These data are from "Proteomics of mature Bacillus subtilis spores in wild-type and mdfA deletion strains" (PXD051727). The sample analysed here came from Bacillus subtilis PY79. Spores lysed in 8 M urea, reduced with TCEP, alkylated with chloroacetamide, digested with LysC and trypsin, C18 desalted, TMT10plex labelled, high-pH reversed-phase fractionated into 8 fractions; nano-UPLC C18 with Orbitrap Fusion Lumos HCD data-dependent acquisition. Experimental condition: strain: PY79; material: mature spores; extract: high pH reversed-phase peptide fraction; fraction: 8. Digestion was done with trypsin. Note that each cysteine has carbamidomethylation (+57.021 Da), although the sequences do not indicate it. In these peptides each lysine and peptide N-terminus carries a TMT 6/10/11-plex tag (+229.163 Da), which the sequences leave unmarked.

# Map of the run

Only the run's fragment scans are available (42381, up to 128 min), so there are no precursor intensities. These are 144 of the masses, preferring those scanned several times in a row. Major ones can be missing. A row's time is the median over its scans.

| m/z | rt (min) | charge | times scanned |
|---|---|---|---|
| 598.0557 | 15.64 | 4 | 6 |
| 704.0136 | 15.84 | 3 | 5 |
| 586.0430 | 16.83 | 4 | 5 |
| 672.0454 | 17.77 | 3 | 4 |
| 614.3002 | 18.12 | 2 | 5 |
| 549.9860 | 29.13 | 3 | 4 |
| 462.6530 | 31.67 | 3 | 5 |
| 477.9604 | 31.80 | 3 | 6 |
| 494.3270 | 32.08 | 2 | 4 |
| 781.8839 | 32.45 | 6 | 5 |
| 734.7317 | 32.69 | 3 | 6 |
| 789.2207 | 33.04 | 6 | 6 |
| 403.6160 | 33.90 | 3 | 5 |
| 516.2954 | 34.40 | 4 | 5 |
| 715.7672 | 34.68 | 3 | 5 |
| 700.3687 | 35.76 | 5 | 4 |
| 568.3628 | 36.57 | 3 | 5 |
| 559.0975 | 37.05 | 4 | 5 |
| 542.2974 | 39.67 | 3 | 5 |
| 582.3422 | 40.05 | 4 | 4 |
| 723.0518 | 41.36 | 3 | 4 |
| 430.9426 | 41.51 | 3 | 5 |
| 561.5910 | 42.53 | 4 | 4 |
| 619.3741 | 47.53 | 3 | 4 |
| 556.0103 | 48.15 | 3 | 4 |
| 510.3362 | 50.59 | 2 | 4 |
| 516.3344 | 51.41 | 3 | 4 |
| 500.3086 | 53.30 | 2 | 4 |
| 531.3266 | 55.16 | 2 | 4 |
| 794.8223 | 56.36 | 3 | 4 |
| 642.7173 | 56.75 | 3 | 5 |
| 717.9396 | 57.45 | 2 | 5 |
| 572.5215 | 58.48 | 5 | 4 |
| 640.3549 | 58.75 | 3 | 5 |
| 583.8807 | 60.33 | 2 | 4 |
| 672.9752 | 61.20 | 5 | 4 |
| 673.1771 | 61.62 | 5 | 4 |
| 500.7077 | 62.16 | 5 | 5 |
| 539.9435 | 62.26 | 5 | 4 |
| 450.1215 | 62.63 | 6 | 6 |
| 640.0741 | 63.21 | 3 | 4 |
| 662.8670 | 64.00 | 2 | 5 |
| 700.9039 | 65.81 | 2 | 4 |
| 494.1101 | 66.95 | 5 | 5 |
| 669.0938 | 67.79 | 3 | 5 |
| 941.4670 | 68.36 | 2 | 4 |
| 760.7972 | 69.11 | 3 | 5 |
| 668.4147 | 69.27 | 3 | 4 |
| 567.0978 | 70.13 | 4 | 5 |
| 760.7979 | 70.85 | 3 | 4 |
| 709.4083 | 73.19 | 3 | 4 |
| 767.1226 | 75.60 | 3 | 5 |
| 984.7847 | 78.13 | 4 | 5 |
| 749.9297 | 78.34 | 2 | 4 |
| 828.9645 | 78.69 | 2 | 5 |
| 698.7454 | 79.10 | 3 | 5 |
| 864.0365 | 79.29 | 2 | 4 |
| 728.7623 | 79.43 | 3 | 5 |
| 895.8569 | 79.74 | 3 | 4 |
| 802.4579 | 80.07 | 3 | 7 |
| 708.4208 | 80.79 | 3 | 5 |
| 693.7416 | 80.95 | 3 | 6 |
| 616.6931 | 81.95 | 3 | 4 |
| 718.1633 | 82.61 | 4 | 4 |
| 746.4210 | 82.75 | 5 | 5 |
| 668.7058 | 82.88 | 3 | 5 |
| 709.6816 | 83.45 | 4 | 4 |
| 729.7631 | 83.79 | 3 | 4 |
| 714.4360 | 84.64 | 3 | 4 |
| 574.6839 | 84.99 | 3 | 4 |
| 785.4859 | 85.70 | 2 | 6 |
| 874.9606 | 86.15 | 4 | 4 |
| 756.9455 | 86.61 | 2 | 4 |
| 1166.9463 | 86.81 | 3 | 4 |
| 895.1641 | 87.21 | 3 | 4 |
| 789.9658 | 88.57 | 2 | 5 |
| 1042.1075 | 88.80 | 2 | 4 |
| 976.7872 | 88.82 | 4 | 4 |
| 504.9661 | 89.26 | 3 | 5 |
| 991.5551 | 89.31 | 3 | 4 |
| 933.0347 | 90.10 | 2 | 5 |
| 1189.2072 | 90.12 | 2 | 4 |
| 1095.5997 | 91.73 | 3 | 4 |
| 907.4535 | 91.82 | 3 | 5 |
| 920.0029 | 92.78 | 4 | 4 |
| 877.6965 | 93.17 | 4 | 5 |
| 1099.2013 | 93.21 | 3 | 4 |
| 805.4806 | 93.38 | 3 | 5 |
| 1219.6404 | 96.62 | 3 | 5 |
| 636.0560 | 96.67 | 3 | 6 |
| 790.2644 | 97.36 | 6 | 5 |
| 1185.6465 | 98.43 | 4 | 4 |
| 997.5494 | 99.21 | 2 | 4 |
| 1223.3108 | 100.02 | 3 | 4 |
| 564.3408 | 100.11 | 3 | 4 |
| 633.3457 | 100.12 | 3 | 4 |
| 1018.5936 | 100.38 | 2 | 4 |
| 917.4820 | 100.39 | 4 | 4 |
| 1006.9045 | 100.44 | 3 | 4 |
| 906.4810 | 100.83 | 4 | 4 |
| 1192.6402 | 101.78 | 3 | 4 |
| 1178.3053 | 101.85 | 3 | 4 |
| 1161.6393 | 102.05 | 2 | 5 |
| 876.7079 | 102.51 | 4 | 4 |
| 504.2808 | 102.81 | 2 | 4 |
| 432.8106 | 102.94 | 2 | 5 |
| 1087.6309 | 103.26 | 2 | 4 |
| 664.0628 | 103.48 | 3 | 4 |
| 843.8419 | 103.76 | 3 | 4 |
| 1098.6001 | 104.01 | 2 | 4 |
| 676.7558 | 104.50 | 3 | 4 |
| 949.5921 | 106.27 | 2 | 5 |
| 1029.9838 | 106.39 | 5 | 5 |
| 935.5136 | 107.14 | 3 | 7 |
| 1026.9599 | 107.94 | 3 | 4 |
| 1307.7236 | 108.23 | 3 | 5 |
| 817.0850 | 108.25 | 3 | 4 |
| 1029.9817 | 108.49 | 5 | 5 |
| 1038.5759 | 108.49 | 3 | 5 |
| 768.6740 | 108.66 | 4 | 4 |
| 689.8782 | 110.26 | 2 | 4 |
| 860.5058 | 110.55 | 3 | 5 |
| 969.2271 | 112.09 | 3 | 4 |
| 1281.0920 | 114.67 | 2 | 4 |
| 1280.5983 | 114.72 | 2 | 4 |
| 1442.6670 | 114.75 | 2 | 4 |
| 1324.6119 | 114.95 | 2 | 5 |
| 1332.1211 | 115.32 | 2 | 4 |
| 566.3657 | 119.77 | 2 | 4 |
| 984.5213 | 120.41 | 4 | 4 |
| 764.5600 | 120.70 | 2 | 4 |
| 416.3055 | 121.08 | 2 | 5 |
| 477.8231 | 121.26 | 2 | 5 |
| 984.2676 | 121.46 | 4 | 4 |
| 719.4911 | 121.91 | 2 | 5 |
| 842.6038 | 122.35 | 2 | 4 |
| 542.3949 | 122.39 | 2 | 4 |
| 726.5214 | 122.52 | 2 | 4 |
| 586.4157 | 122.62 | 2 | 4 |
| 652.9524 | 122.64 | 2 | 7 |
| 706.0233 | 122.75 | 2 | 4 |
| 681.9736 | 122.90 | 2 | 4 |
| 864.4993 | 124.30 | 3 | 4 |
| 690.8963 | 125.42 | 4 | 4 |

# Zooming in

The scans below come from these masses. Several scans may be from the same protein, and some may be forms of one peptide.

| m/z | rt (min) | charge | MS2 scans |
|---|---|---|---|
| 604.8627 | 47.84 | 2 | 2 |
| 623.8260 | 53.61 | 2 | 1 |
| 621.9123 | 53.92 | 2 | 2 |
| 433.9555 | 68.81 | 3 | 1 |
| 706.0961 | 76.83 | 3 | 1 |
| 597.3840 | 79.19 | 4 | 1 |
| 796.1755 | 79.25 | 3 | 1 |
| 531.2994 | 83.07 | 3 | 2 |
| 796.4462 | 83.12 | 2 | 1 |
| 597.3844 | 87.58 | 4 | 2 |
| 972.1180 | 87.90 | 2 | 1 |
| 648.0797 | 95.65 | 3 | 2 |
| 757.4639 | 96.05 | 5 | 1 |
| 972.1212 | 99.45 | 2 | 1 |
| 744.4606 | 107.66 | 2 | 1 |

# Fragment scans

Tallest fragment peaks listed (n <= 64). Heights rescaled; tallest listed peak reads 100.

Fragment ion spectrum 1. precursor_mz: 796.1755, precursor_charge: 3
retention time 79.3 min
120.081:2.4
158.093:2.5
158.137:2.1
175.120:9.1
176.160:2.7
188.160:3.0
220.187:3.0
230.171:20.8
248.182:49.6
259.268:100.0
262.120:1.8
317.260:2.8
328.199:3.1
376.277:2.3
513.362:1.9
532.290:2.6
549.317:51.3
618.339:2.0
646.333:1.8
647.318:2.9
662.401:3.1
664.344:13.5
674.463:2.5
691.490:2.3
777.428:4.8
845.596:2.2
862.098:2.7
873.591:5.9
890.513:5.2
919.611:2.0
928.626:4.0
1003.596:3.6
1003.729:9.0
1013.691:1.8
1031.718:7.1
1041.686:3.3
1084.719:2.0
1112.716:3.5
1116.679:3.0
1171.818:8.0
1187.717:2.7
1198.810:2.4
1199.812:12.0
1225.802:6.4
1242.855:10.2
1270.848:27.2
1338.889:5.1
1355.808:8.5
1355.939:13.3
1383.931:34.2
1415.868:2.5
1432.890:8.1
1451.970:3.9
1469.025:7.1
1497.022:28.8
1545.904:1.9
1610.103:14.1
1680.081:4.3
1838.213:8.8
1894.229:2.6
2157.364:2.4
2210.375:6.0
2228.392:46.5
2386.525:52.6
Interpretation: SKKPAALIILDGFGLR (very high, 99%)
Ion assignments:
- 2386.53: p
- 549.32: y5
- 1383.93: b7
- 1497.02: b8
- 1270.85: b6
- 230.17: whole tag
- 1610.10: b9
- 664.34: y6
- 1355.94: a7
- 1199.81: b5
- 1242.86: a6
- 175.12: y1
- 1003.73: a3
- 1838.21: b11
- 1355.81: y13
- 1171.82: a5
- 1469.03: a8
- 1031.72: b3
- 890.51: y8
- 777.43: y7
- 1003.60: y9
- 328.20: y3-NH3
- 1116.68: y10
- 647.32: y6-NH3
- 862.10: b10++
- 1187.72: y11
- 532.29: y5-NH3
- 674.46: b2
- 158.09: y1-NH3
- 120.08: immonium F
- 919.61: b11++
- 262.12: int. GFG
- 646.33: y6-H2O

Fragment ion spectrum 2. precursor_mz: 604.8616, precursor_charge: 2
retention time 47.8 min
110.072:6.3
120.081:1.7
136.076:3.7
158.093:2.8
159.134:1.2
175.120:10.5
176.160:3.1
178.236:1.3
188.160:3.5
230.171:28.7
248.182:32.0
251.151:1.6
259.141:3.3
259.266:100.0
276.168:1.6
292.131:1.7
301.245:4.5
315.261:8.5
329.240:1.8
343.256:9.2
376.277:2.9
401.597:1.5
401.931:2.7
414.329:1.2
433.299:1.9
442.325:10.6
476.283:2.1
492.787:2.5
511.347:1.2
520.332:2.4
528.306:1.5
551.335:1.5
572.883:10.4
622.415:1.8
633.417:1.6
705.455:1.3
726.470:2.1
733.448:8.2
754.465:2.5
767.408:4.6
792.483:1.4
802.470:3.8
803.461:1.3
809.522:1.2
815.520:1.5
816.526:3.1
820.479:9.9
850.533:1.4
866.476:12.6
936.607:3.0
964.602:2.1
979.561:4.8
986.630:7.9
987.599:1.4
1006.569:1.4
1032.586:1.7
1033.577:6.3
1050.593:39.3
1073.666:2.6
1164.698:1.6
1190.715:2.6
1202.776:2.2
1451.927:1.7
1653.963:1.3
Interpretation: IVYQSLTR (very high, 99%)
Ion assignments:
- 230.17: whole tag
- 866.48: y7
- 442.33: b2
- 175.12: y1
- 820.48: b5
- 343.26: b1
- 315.26: a1
- 733.45: b4
- 767.41: y6
- 802.47: b5-H2O
- 136.08: immonium Y
- 259.14: y2-NH3
- 158.09: y1-NH3
- 476.28: y4
- 276.17: y2
- 792.48: a5
- 803.46: b5-NH3
- 705.46: a4
- 414.33: a2

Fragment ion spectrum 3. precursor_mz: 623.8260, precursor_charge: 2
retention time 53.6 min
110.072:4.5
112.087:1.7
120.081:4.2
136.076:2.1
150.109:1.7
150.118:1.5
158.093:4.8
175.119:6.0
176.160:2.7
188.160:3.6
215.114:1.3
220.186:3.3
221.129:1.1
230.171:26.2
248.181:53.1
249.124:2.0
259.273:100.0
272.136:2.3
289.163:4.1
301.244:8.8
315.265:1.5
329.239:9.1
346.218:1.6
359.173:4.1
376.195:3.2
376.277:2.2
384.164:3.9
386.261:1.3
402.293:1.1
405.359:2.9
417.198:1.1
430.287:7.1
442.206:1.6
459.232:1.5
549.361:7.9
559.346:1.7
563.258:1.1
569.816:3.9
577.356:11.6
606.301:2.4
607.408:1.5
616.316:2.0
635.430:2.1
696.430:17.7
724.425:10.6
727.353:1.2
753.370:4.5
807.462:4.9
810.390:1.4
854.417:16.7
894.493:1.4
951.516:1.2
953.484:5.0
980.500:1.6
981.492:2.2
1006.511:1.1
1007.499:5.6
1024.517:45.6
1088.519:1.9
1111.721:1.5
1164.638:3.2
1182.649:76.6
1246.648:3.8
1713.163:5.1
Interpretation: VTFFM[+15.9949]SGGR (high, 95%)
Ion assignments:
- 230.17: whole tag
- 696.43: a4
- 854.42: y8-CH4SO
- 577.36: b3
- 724.43: b4
- 329.24: b1
- 301.24: a1
- 549.36: a3
- 430.29: b2
- 175.12: y1
- 807.46: b5-CH4SO
- 158.09: y1-NH3
- 753.37: y7-CH4SO
- 120.08: immonium F
- 289.16: y3
- 1246.65: p
- 376.20: y4
- 606.30: y6-CH4SO
- 272.14: y3-NH3
- 112.09: immonium R-NH3
- 559.35: b3-H2O
- 459.23: y5-CH4SO
- 894.49: b6-CH4SO
- 215.11: y2-NH3
- 951.52: b7-CH4SO
- 402.29: a2

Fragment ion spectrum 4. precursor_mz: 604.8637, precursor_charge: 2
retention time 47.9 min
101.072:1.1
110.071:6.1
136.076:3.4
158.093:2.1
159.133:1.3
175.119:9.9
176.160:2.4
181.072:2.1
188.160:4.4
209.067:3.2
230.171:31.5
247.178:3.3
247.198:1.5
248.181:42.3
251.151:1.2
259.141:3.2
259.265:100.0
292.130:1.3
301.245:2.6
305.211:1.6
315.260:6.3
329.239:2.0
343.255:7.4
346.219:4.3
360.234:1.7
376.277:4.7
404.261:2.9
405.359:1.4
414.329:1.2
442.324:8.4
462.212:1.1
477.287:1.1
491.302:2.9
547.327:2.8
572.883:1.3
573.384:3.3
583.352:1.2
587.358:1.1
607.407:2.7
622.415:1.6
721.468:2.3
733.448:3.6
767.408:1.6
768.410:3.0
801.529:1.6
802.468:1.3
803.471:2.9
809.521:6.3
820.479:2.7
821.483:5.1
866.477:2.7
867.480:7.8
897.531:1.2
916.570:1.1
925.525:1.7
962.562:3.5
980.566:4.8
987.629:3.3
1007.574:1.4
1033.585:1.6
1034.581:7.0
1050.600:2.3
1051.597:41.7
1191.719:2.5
Same precursor as scan 2 and at about the same time. Shared peaks include that scan's b1, b2, b4, b5, y1, y6 and y7.
Interpretation: IVYQSLTR (high, 90%)
Ion assignments:
- 230.17: whole tag
- 175.12: y1
- 442.32: b2
- 343.26: b1
- 315.26: a1
- 733.45: b4
- 136.08: immonium Y
- 259.14: y2-NH3
- 866.48: y7
- 820.48: b5
- 158.09: y1-NH3
- 767.41: y6
- 802.47: b5-H2O
- 414.33: a2
- 101.07: immonium Q

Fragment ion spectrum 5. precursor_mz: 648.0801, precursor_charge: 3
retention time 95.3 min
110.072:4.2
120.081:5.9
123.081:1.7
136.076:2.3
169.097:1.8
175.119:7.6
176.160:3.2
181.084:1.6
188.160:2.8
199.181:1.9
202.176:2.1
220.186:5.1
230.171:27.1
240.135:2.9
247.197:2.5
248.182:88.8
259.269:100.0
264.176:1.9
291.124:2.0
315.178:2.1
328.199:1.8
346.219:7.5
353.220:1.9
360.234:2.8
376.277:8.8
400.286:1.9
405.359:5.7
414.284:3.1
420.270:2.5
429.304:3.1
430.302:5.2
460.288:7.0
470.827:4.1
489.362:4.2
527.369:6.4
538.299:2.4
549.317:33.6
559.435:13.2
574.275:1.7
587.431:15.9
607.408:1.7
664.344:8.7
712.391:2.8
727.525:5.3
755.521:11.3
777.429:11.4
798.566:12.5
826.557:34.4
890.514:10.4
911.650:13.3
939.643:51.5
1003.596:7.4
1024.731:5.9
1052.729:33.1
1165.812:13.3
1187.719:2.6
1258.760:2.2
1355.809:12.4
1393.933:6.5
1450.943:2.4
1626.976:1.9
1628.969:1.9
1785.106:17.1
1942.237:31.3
Relative to scan 1, this peptide measures about 444.29 Da lighter. Recurring here: that scan's y1, y5, y6, y7, y8, y9, y11 and y13. Moved by the same mass: scan 1's b3 to 587.43 (b1 here), b5 to 755.52 (b3 here), b6 to 826.56 (b4 here), b7 to 939.64 (b5 here), b8 to 1052.73 (b6 here).
Interpretation: KPAALIILDGFGLR (very high, 99%)
Ion assignments:
- 939.64: b5
- 826.56: b4
- 549.32: y5
- 1052.73: b6
- 1942.24: p
- 230.17: whole tag
- 587.43: b1
- 911.65: a5
- 1165.81: b7
- 559.44: a1
- 798.57: a4
- 1355.81: y13
- 777.43: y7
- 755.52: b3
- 890.51: y8
- 664.34: y6
- 175.12: y1
- 1003.60: y9
- 1393.93: b9
- 1024.73: a6
- 120.08: immonium F
- 727.53: a3
- 240.14: int. PAA
- 1187.72: y11
- 1450.94: b10
- 1258.76: y12
- 353.22: int. PAAL
- 328.20: y3-NH3
- 169.10: int. PA

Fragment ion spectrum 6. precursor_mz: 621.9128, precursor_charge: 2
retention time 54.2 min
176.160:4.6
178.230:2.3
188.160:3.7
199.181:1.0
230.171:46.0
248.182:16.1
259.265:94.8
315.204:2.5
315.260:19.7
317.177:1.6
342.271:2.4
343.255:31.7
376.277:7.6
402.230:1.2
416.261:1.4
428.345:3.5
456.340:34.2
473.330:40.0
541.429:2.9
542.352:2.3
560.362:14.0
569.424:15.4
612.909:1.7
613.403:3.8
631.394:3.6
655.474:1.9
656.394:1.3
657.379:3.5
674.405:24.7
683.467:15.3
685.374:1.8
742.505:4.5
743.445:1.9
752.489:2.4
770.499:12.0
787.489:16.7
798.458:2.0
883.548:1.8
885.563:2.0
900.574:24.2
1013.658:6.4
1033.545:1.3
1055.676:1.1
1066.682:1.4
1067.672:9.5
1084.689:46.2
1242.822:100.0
Interpretation: ILINSPK (very high, 99%)
Ion assignments:
- 1242.82: p
- 230.17: whole tag
- 473.33: y2
- 456.34: b2
- 343.26: b1
- 674.41: y4
- 900.57: y6
- 315.26: a1
- 787.49: y5
- 569.42: b3
- 683.47: b4
- 560.36: y3
- 770.50: b5
- 376.28: y1
- 742.51: a5
- 613.40: p-NH3++
- 657.38: y4-NH3
- 428.35: a2
- 541.43: a3
- 752.49: b5-H2O
- 542.35: y3-H2O
- 655.47: a4
- 883.55: y6-NH3
- 612.91: p-H2O++
- 656.39: y4-H2O

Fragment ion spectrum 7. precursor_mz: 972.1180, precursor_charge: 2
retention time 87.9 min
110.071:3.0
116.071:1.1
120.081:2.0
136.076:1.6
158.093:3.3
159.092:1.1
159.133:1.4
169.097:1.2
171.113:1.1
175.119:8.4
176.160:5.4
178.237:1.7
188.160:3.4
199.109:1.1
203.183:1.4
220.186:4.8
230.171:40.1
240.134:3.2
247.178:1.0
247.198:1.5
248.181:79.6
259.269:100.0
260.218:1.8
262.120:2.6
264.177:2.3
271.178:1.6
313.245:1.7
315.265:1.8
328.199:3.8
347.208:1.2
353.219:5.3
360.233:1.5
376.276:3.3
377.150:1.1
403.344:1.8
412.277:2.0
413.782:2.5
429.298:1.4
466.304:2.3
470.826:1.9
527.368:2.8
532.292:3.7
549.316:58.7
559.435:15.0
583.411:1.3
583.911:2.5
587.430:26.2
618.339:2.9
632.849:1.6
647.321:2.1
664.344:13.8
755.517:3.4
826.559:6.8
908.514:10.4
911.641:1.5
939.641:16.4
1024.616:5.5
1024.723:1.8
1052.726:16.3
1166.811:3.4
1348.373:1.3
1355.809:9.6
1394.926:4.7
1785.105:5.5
Interpretation: KPAALIILDGFGLR via the M+1 peak (very high, 99%)
Ion assignments:
- 549.32: y5
- 230.17: whole tag
- 587.43: b1
- 939.64: b5
- 1052.73: b6
- 559.44: a1
- 664.34: y6
- 1355.81: y13
- 175.12: y1
- 826.56: b4
- 353.22: int. PAAL
- 328.20: y3-NH3
- 532.29: y5-NH3
- 755.52: b3
- 158.09: y1-NH3
- 240.13: int. PAA
- 262.12: int. GFG
- 583.91: b7++ isotope
- 466.30: int. PAALI
- 647.32: y6-NH3
- 120.08: immonium F
- 271.18: y2-NH3
- 583.41: b7++
- 377.15: int. DGFG

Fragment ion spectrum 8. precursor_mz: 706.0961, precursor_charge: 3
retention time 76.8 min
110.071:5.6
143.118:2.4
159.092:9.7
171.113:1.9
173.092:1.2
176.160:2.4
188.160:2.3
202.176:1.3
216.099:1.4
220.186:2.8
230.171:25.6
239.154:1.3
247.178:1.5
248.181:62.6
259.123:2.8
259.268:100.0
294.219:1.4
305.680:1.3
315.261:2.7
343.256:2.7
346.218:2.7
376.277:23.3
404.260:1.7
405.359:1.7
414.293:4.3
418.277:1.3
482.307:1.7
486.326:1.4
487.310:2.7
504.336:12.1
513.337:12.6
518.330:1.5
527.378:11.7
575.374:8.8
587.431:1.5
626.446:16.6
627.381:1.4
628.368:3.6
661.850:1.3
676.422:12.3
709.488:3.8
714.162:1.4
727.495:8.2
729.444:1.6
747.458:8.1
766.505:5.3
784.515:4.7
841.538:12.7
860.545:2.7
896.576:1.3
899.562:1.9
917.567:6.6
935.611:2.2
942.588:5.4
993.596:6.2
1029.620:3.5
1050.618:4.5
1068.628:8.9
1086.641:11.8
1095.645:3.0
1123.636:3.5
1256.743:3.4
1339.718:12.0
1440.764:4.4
Interpretation: IALVTGGTSGIGLATAQK (very high, 99%)
Ion assignments:
- 230.17: whole tag
- 376.28: y1
- 626.45: b4
- 841.54: b7
- 676.42: y4
- 504.34: y2
- 1086.64: b10
- 527.38: b3
- 1068.63: b10-H2O
- 575.37: y3
- 727.50: b5
- 747.46: y5
- 917.57: y7
- 942.59: b8
- 766.51: b6-H2O
- 784.52: b6
- 414.29: b2
- 709.49: b5-H2O
- 1029.62: b9
- 1256.74: b12
- 343.26: b1
- 487.31: y2-NH3
- 315.26: a1
- 860.55: y6
- 899.56: y7-H2O
- 729.44: y5-H2O
- 216.10: int. TGG
- 486.33: y2-H2O

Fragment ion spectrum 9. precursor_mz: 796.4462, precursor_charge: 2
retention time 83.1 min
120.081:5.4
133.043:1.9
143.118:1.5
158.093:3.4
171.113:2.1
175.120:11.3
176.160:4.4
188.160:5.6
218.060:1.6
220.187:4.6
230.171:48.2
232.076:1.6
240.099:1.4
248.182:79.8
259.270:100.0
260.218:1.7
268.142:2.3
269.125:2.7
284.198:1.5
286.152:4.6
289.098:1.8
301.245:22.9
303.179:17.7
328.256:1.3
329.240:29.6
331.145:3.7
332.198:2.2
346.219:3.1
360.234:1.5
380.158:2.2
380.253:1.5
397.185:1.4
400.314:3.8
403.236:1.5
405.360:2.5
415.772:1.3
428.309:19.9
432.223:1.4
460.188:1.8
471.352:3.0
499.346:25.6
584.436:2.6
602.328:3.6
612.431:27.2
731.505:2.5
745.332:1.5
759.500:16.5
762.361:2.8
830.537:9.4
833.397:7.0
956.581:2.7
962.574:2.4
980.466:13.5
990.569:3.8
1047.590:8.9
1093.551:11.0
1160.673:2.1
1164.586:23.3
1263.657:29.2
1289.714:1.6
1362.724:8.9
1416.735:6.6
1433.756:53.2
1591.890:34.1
Interpretation: VVALFACGLEQR (very high, 99%)
Ion assignments:
- 230.17: whole tag
- 1591.89: p
- 329.24: b1
- 1263.66: y11
- 612.43: b4
- 499.35: b3
- 1164.59: y10
- 301.25: a1
- 428.31: b2
- 303.18: y2
- 759.50: b5
- 980.47: y8
- 175.12: y1
- 1093.55: y9
- 830.54: b6
- 1047.59: b8
- 833.40: y7
- 120.08: immonium F
- 286.15: y2-NH3
- 400.31: a2
- 990.57: b7
- 331.15: int. CGL
- 602.33: y5
- 158.09: y1-NH3
- 471.35: a3
- 762.36: y6
- 584.44: a4
- 731.51: a5
- 962.57: a7
- 332.20: int. ALF
- 171.11: int. VA
- 1160.67: b9
- 133.04: immonium C(cam)
- 460.19: int. CGLE
- 289.10: int. ACG
- 1289.71: b10
- 218.06: int. CG
- 232.08: int. AC
- 745.33: y6-NH3
- 143.12: int. VA-CO
- 284.20: int. VAL
- 403.24: int. ALFA
- 432.22: y3

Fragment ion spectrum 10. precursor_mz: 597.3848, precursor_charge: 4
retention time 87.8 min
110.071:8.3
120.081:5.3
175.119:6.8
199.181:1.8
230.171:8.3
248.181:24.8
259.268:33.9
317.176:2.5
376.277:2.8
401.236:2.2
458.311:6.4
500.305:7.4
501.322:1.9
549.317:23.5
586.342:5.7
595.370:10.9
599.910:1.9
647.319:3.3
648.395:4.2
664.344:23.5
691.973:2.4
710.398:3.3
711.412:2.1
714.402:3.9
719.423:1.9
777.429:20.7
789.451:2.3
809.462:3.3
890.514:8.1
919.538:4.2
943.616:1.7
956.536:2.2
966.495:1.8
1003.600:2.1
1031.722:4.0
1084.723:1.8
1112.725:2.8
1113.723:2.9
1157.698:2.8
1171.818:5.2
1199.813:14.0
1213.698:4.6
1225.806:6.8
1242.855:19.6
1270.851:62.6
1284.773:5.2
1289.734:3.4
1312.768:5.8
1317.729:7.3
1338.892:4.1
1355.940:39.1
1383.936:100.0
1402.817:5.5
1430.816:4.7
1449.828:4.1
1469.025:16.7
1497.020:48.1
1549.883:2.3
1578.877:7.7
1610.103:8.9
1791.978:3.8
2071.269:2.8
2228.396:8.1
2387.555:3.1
Same neutral mass as scan 1, in a different charge state, but 9 min later. Shared peaks include that scan's b8, b9, y1, y5, y6, y7, y8 and y9.
Interpretation: SKKPAALIILDGFGLR (very high, 99%)
Ion assignments:
- 1383.94: b7
- 1270.85: b6
- 1497.02: b8
- 1355.94: a7
- 664.34: y6
- 549.32: y5
- 777.43: y7
- 1242.86: a6
- 1469.03: a8
- 1199.81: b5
- 1610.10: b9
- 230.17: whole tag
- 890.51: y8
- 175.12: y1
- 120.08: immonium F
- 1171.82: a5
- 1031.72: b3
- 647.32: y6-NH3
- 1003.60: y9

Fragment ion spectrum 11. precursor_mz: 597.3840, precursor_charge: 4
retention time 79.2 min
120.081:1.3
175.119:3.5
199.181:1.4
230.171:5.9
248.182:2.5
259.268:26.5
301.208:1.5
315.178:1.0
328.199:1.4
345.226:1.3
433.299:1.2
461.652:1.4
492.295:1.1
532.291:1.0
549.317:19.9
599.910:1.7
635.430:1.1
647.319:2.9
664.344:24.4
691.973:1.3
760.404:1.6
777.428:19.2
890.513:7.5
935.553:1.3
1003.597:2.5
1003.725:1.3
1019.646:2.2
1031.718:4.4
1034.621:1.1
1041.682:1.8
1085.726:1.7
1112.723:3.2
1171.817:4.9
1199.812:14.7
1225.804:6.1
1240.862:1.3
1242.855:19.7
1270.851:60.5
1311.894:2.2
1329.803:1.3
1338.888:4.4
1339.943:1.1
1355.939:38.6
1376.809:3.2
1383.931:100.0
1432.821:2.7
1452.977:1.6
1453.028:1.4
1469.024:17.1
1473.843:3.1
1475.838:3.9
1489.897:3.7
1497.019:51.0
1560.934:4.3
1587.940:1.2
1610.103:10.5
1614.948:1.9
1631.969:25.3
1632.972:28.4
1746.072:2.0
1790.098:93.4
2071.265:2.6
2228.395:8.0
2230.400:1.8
Same neutral mass as scan 1, at another charge and at about the same time. Shared peaks include that scan's b8, b9, y1, y5, y6, y7, y8 and y9.
Interpretation: SKKPAALIILDGFGLR (very high, 99%)
Ion assignments:
- 1383.93: b7
- 1270.85: b6
- 1497.02: b8
- 1355.94: a7
- 664.34: y6
- 549.32: y5
- 1242.86: a6
- 777.43: y7
- 1469.02: a8
- 1199.81: b5
- 1610.10: b9
- 890.51: y8
- 230.17: whole tag
- 1171.82: a5
- 1031.72: b3
- 175.12: y1
- 647.32: y6-NH3
- 1003.60: y9
- 760.40: y7-NH3
- 328.20: y3-NH3
- 1003.73: a3
- 120.08: immonium F
- 345.23: y3
- 492.30: y4
- 532.29: y5-NH3

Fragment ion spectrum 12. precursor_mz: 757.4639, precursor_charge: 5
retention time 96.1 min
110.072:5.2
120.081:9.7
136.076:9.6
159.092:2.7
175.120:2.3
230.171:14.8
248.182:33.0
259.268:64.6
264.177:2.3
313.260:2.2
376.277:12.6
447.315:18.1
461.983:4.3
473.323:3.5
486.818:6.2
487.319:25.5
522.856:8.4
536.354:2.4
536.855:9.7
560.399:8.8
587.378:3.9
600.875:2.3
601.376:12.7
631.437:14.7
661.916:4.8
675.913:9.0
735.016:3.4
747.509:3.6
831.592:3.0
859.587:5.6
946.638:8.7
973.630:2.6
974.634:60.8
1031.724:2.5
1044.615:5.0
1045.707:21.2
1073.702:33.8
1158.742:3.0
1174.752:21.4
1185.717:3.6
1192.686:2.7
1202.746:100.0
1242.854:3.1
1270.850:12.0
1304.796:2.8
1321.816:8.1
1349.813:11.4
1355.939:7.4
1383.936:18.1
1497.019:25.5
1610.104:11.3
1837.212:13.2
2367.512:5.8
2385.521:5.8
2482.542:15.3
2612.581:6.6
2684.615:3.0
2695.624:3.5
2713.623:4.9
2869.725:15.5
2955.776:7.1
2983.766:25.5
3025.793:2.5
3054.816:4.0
Compared with scan 10, the neutral mass is about 1396.77 Da heavier. Recurring here: that scan's b3, b6, b7, b8 and b9.
Interpretation: SKKPAALIILDGFGLRNETVGNAVALAK (high, 90%)
Ion assignments:
- 1497.02: b8
- 447.32: y2
- 1383.94: b7
- 2482.54: b17
- 230.17: whole tag
- 631.44: y4
- 376.28: y1
- 1270.85: b6
- 1610.10: b9
- 120.08: immonium F
- 560.40: y3
- 1355.94: a7
- 461.98: b7+++
- 2695.62: b19-NH3
- 1242.85: a6
- 1031.72: b3

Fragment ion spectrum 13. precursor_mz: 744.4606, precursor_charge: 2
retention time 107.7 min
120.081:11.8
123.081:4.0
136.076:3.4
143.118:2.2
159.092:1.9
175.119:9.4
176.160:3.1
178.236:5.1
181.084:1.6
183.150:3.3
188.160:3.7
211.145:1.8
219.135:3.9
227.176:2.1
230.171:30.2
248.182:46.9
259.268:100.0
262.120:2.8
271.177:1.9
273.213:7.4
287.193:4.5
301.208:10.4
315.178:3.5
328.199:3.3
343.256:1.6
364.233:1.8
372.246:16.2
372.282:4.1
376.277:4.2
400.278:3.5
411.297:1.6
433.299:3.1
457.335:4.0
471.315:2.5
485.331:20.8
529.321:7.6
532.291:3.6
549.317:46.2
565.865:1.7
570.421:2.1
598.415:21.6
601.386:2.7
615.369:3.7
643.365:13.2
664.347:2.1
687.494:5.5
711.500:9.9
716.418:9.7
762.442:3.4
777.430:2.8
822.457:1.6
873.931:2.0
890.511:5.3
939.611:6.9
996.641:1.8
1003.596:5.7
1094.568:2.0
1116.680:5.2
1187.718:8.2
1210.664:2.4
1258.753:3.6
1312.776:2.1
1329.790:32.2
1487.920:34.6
Relative to scan 5, this peptide measures about 454.31 Da lighter. Recurring here: scan 5's y1, y5, y6, y7, y8, y9 and y11. Moved by the same mass: scan 5's b3 to 301.21 (b1 here), b4 to 372.25 (b2 here), b5 to 485.33 (b3 here), b6 to 598.42 (b4 here), b7 to 711.50 (b5 here).
Interpretation: AALIILDGFGLR (very high, 99%)
Ion assignments:
- 549.32: y5
- 1487.92: p
- 230.17: whole tag
- 598.42: b4
- 485.33: b3
- 372.25: b2
- 120.08: immonium F
- 301.21: b1
- 711.50: b5
- 175.12: y1
- 1187.72: y11
- 273.21: a1
- 939.61: b7
- 1003.60: y9
- 890.51: y8
- 1116.68: y10
- 457.34: a3
- 532.29: y5-NH3
- 328.20: y3-NH3
- 262.12: int. GFG
- 777.43: y7
- 570.42: a4
- 664.35: y6
- 271.18: y2-NH3
- 996.64: b8
- 411.30: int. ALII

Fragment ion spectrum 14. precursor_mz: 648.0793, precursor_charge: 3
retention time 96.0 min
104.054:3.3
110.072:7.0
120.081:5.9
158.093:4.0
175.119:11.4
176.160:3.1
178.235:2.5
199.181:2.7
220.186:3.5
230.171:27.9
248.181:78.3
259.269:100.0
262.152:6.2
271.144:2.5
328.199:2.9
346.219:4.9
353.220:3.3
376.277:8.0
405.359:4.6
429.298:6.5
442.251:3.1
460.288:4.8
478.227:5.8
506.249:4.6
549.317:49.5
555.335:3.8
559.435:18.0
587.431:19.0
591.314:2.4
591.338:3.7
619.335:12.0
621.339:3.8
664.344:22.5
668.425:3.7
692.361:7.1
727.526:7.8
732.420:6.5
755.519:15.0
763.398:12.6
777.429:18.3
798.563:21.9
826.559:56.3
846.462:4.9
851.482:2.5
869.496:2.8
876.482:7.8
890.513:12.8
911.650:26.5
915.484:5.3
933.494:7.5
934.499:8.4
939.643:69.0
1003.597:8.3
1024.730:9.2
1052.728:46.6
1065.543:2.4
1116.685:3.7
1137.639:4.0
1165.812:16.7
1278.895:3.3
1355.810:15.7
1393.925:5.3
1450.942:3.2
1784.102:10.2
The same precursor as scan 5. Recurring here: that scan's b10, y1, y5, y6, y7, y8, y9 and y13.
Interpretation: KPAALIILDGFGLR (very high, 99%)
Ion assignments:
- 939.64: b5
- 826.56: b4
- 549.32: y5
- 1052.73: b6
- 230.17: whole tag
- 911.65: a5
- 664.34: y6
- 798.56: a4
- 587.43: b1
- 777.43: y7
- 559.44: a1
- 1165.81: b7
- 1355.81: y13
- 755.52: b3
- 890.51: y8
- 175.12: y1
- 1024.73: a6
- 1003.60: y9
- 727.53: a3
- 120.08: immonium F
- 1393.93: b9
- 158.09: y1-NH3
- 1116.69: y10
- 1278.90: b8
- 353.22: int. PAAL
- 1450.94: b10
- 328.20: y3-NH3

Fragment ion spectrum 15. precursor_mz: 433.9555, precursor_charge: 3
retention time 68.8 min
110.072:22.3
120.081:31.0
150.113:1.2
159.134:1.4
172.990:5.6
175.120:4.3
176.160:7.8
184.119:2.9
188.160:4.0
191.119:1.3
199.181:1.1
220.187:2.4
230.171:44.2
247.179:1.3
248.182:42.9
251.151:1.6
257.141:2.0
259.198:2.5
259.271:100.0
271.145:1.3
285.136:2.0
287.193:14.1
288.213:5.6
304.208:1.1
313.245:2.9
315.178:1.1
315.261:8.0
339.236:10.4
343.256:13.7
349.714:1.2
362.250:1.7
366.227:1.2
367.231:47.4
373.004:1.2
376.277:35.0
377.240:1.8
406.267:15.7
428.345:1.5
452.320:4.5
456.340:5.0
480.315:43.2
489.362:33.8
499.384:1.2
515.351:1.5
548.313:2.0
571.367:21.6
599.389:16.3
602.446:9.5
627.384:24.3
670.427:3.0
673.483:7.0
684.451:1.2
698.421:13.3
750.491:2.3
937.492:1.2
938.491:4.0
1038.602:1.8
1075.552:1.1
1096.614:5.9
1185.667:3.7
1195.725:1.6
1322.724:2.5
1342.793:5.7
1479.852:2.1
Interpretation: HLFALLK (very high, 99%)
Ion assignments:
- 367.23: b1
- 230.17: whole tag
- 480.32: b2
- 376.28: y1
- 489.36: y2
- 120.08: immonium F
- 627.38: b3
- 110.07: immonium H
- 599.39: a3
- 698.42: b4
- 339.24: a1
- 602.45: y3
- 673.48: y4
- 452.32: a2
- 670.43: a4
- 184.12: b1++
- 349.71: b4++

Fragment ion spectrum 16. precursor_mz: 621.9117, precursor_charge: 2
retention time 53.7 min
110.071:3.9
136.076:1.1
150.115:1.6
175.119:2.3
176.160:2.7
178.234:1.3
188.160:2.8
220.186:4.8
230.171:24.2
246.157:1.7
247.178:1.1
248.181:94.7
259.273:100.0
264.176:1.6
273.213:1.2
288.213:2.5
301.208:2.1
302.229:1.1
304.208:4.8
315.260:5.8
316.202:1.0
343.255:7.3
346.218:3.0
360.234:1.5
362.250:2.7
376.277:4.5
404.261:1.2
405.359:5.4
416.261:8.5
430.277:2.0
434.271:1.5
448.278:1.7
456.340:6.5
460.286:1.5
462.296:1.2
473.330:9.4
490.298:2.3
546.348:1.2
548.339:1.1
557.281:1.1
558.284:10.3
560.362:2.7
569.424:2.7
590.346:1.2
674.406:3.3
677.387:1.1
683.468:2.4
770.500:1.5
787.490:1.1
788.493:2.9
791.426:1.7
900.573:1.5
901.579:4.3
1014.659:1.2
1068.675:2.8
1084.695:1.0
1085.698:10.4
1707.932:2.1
The same precursor as scan 6. Recurring here: scan 6's b4, b5, y1, y2, y3, y4, y5 and y6.
Interpretation: ILINSPK (high, 90%)
Ion assignments:
- 230.17: whole tag
- 473.33: y2
- 343.26: b1
- 456.34: b2
- 315.26: a1
- 376.28: y1
- 674.41: y4
- 560.36: y3
- 569.42: b3
- 683.47: b4
- 770.50: b5
- 900.57: y6
- 787.49: y5

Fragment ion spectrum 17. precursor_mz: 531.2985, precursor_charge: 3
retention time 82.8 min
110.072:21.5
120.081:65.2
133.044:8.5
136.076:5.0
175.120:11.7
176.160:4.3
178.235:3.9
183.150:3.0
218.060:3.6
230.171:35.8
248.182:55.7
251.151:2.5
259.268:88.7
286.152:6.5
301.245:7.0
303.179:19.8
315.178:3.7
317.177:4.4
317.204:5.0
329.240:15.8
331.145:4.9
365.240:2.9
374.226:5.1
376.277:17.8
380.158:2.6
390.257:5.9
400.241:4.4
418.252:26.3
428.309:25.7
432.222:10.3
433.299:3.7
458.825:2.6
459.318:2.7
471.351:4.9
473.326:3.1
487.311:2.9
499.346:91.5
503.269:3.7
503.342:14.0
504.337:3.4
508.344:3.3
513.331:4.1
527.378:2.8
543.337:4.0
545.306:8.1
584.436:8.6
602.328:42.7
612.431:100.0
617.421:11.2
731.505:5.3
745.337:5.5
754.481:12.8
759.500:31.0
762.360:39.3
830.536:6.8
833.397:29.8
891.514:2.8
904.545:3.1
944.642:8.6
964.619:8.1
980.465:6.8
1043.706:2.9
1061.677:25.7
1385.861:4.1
Same neutral mass as scan 9, at another charge and at about the same time. Shared peaks include scan 9's b6, y1, y2, y3, y5, y6, y7 and y8.
Interpretation: VVALFACGLEQR (very high, 99%)
Ion assignments:
- 612.43: b4
- 499.35: b3
- 120.08: immonium F
- 602.33: y5
- 762.36: y6
- 230.17: whole tag
- 759.50: b5
- 833.40: y7
- 428.31: b2
- 303.18: y2
- 329.24: b1
- 175.12: y1
- 432.22: y3
- 584.44: a4
- 133.04: immonium C(cam)
- 545.31: y4
- 301.25: a1
- 980.47: y8
- 830.54: b6
- 286.15: y2-NH3
- 745.34: y6-NH3
- 731.51: a5
- 331.15: int. CGL
- 471.35: a3
- 218.06: int. CG

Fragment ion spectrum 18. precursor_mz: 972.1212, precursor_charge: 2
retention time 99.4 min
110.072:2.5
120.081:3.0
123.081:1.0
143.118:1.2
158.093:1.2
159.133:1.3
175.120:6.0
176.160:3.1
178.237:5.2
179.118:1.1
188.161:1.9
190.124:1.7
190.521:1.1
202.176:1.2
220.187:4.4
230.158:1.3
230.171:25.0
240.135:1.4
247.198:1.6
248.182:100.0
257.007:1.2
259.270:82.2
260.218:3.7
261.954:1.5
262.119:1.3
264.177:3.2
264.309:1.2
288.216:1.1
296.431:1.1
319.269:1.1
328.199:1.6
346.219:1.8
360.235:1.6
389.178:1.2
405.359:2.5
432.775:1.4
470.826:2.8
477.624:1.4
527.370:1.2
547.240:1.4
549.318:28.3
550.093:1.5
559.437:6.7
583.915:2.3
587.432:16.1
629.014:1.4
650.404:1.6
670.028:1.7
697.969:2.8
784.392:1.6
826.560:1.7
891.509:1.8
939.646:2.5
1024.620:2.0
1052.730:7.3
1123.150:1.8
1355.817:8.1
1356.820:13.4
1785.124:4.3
Interpretation: KPAALIILDGFGLR via the M+1 peak (moderate, 80%)
Ion assignments:
- 549.32: y5
- 230.17: whole tag
- 587.43: b1
- 1356.82: y13 isotope
- 1355.82: y13
- 1052.73: b6
- 559.44: a1
- 175.12: y1
- 120.08: immonium F
- 939.65: b5
- 826.56: b4
- 328.20: y3-NH3
- 240.14: int. PAA
- 262.12: int. GFG
- 158.09: y1-NH3

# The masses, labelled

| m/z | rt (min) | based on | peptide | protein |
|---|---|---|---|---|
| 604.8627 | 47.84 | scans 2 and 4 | IVYQSLTR | gpmI |
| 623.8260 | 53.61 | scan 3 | VTFFM[+15.9949]SGGR | gpmI |
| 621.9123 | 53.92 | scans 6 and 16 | ILINSPK | gpmI |
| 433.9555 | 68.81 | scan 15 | HLFALLK | gpmI |
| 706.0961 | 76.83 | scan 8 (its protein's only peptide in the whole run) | IALVTGGTSGIGLATAQK | ykvO (rests on one peptide) |
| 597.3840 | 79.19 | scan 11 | SKKPAALIILDGFGLR | gpmI |
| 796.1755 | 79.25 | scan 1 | SKKPAALIILDGFGLR | gpmI |
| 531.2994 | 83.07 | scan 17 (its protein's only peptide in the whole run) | VVALFACGLEQR | parC (rests on one peptide) |
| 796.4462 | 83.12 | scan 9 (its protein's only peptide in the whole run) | VVALFACGLEQR | parC (rests on one peptide) |
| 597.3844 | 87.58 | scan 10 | SKKPAALIILDGFGLR | gpmI |
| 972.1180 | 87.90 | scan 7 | KPAALIILDGFGLR via the M+1 peak | gpmI |
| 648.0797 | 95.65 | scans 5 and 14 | KPAALIILDGFGLR | gpmI |
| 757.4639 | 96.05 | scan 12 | SKKPAALIILDGFGLRNETVGNAVALAK | gpmI |
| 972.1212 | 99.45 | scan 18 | KPAALIILDGFGLR via the M+1 peak (uncertain) | gpmI, if the peptide is right |
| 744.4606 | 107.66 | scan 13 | AALIILDGFGLR | gpmI |

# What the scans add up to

- Scans 1, 2, 3, 4, 5, 6, 7, 10, 11, 12, 13, 14, 15 and 16: 8 peptides of 2,3-bisphosphoglycerate-independent phosphoglycerate mutase (gpmI, P39773). These scans cover residues 2-29, 74-81, 128-134, 340-348 and 358-364 of its 511 residues. Scan 18 may belong here too.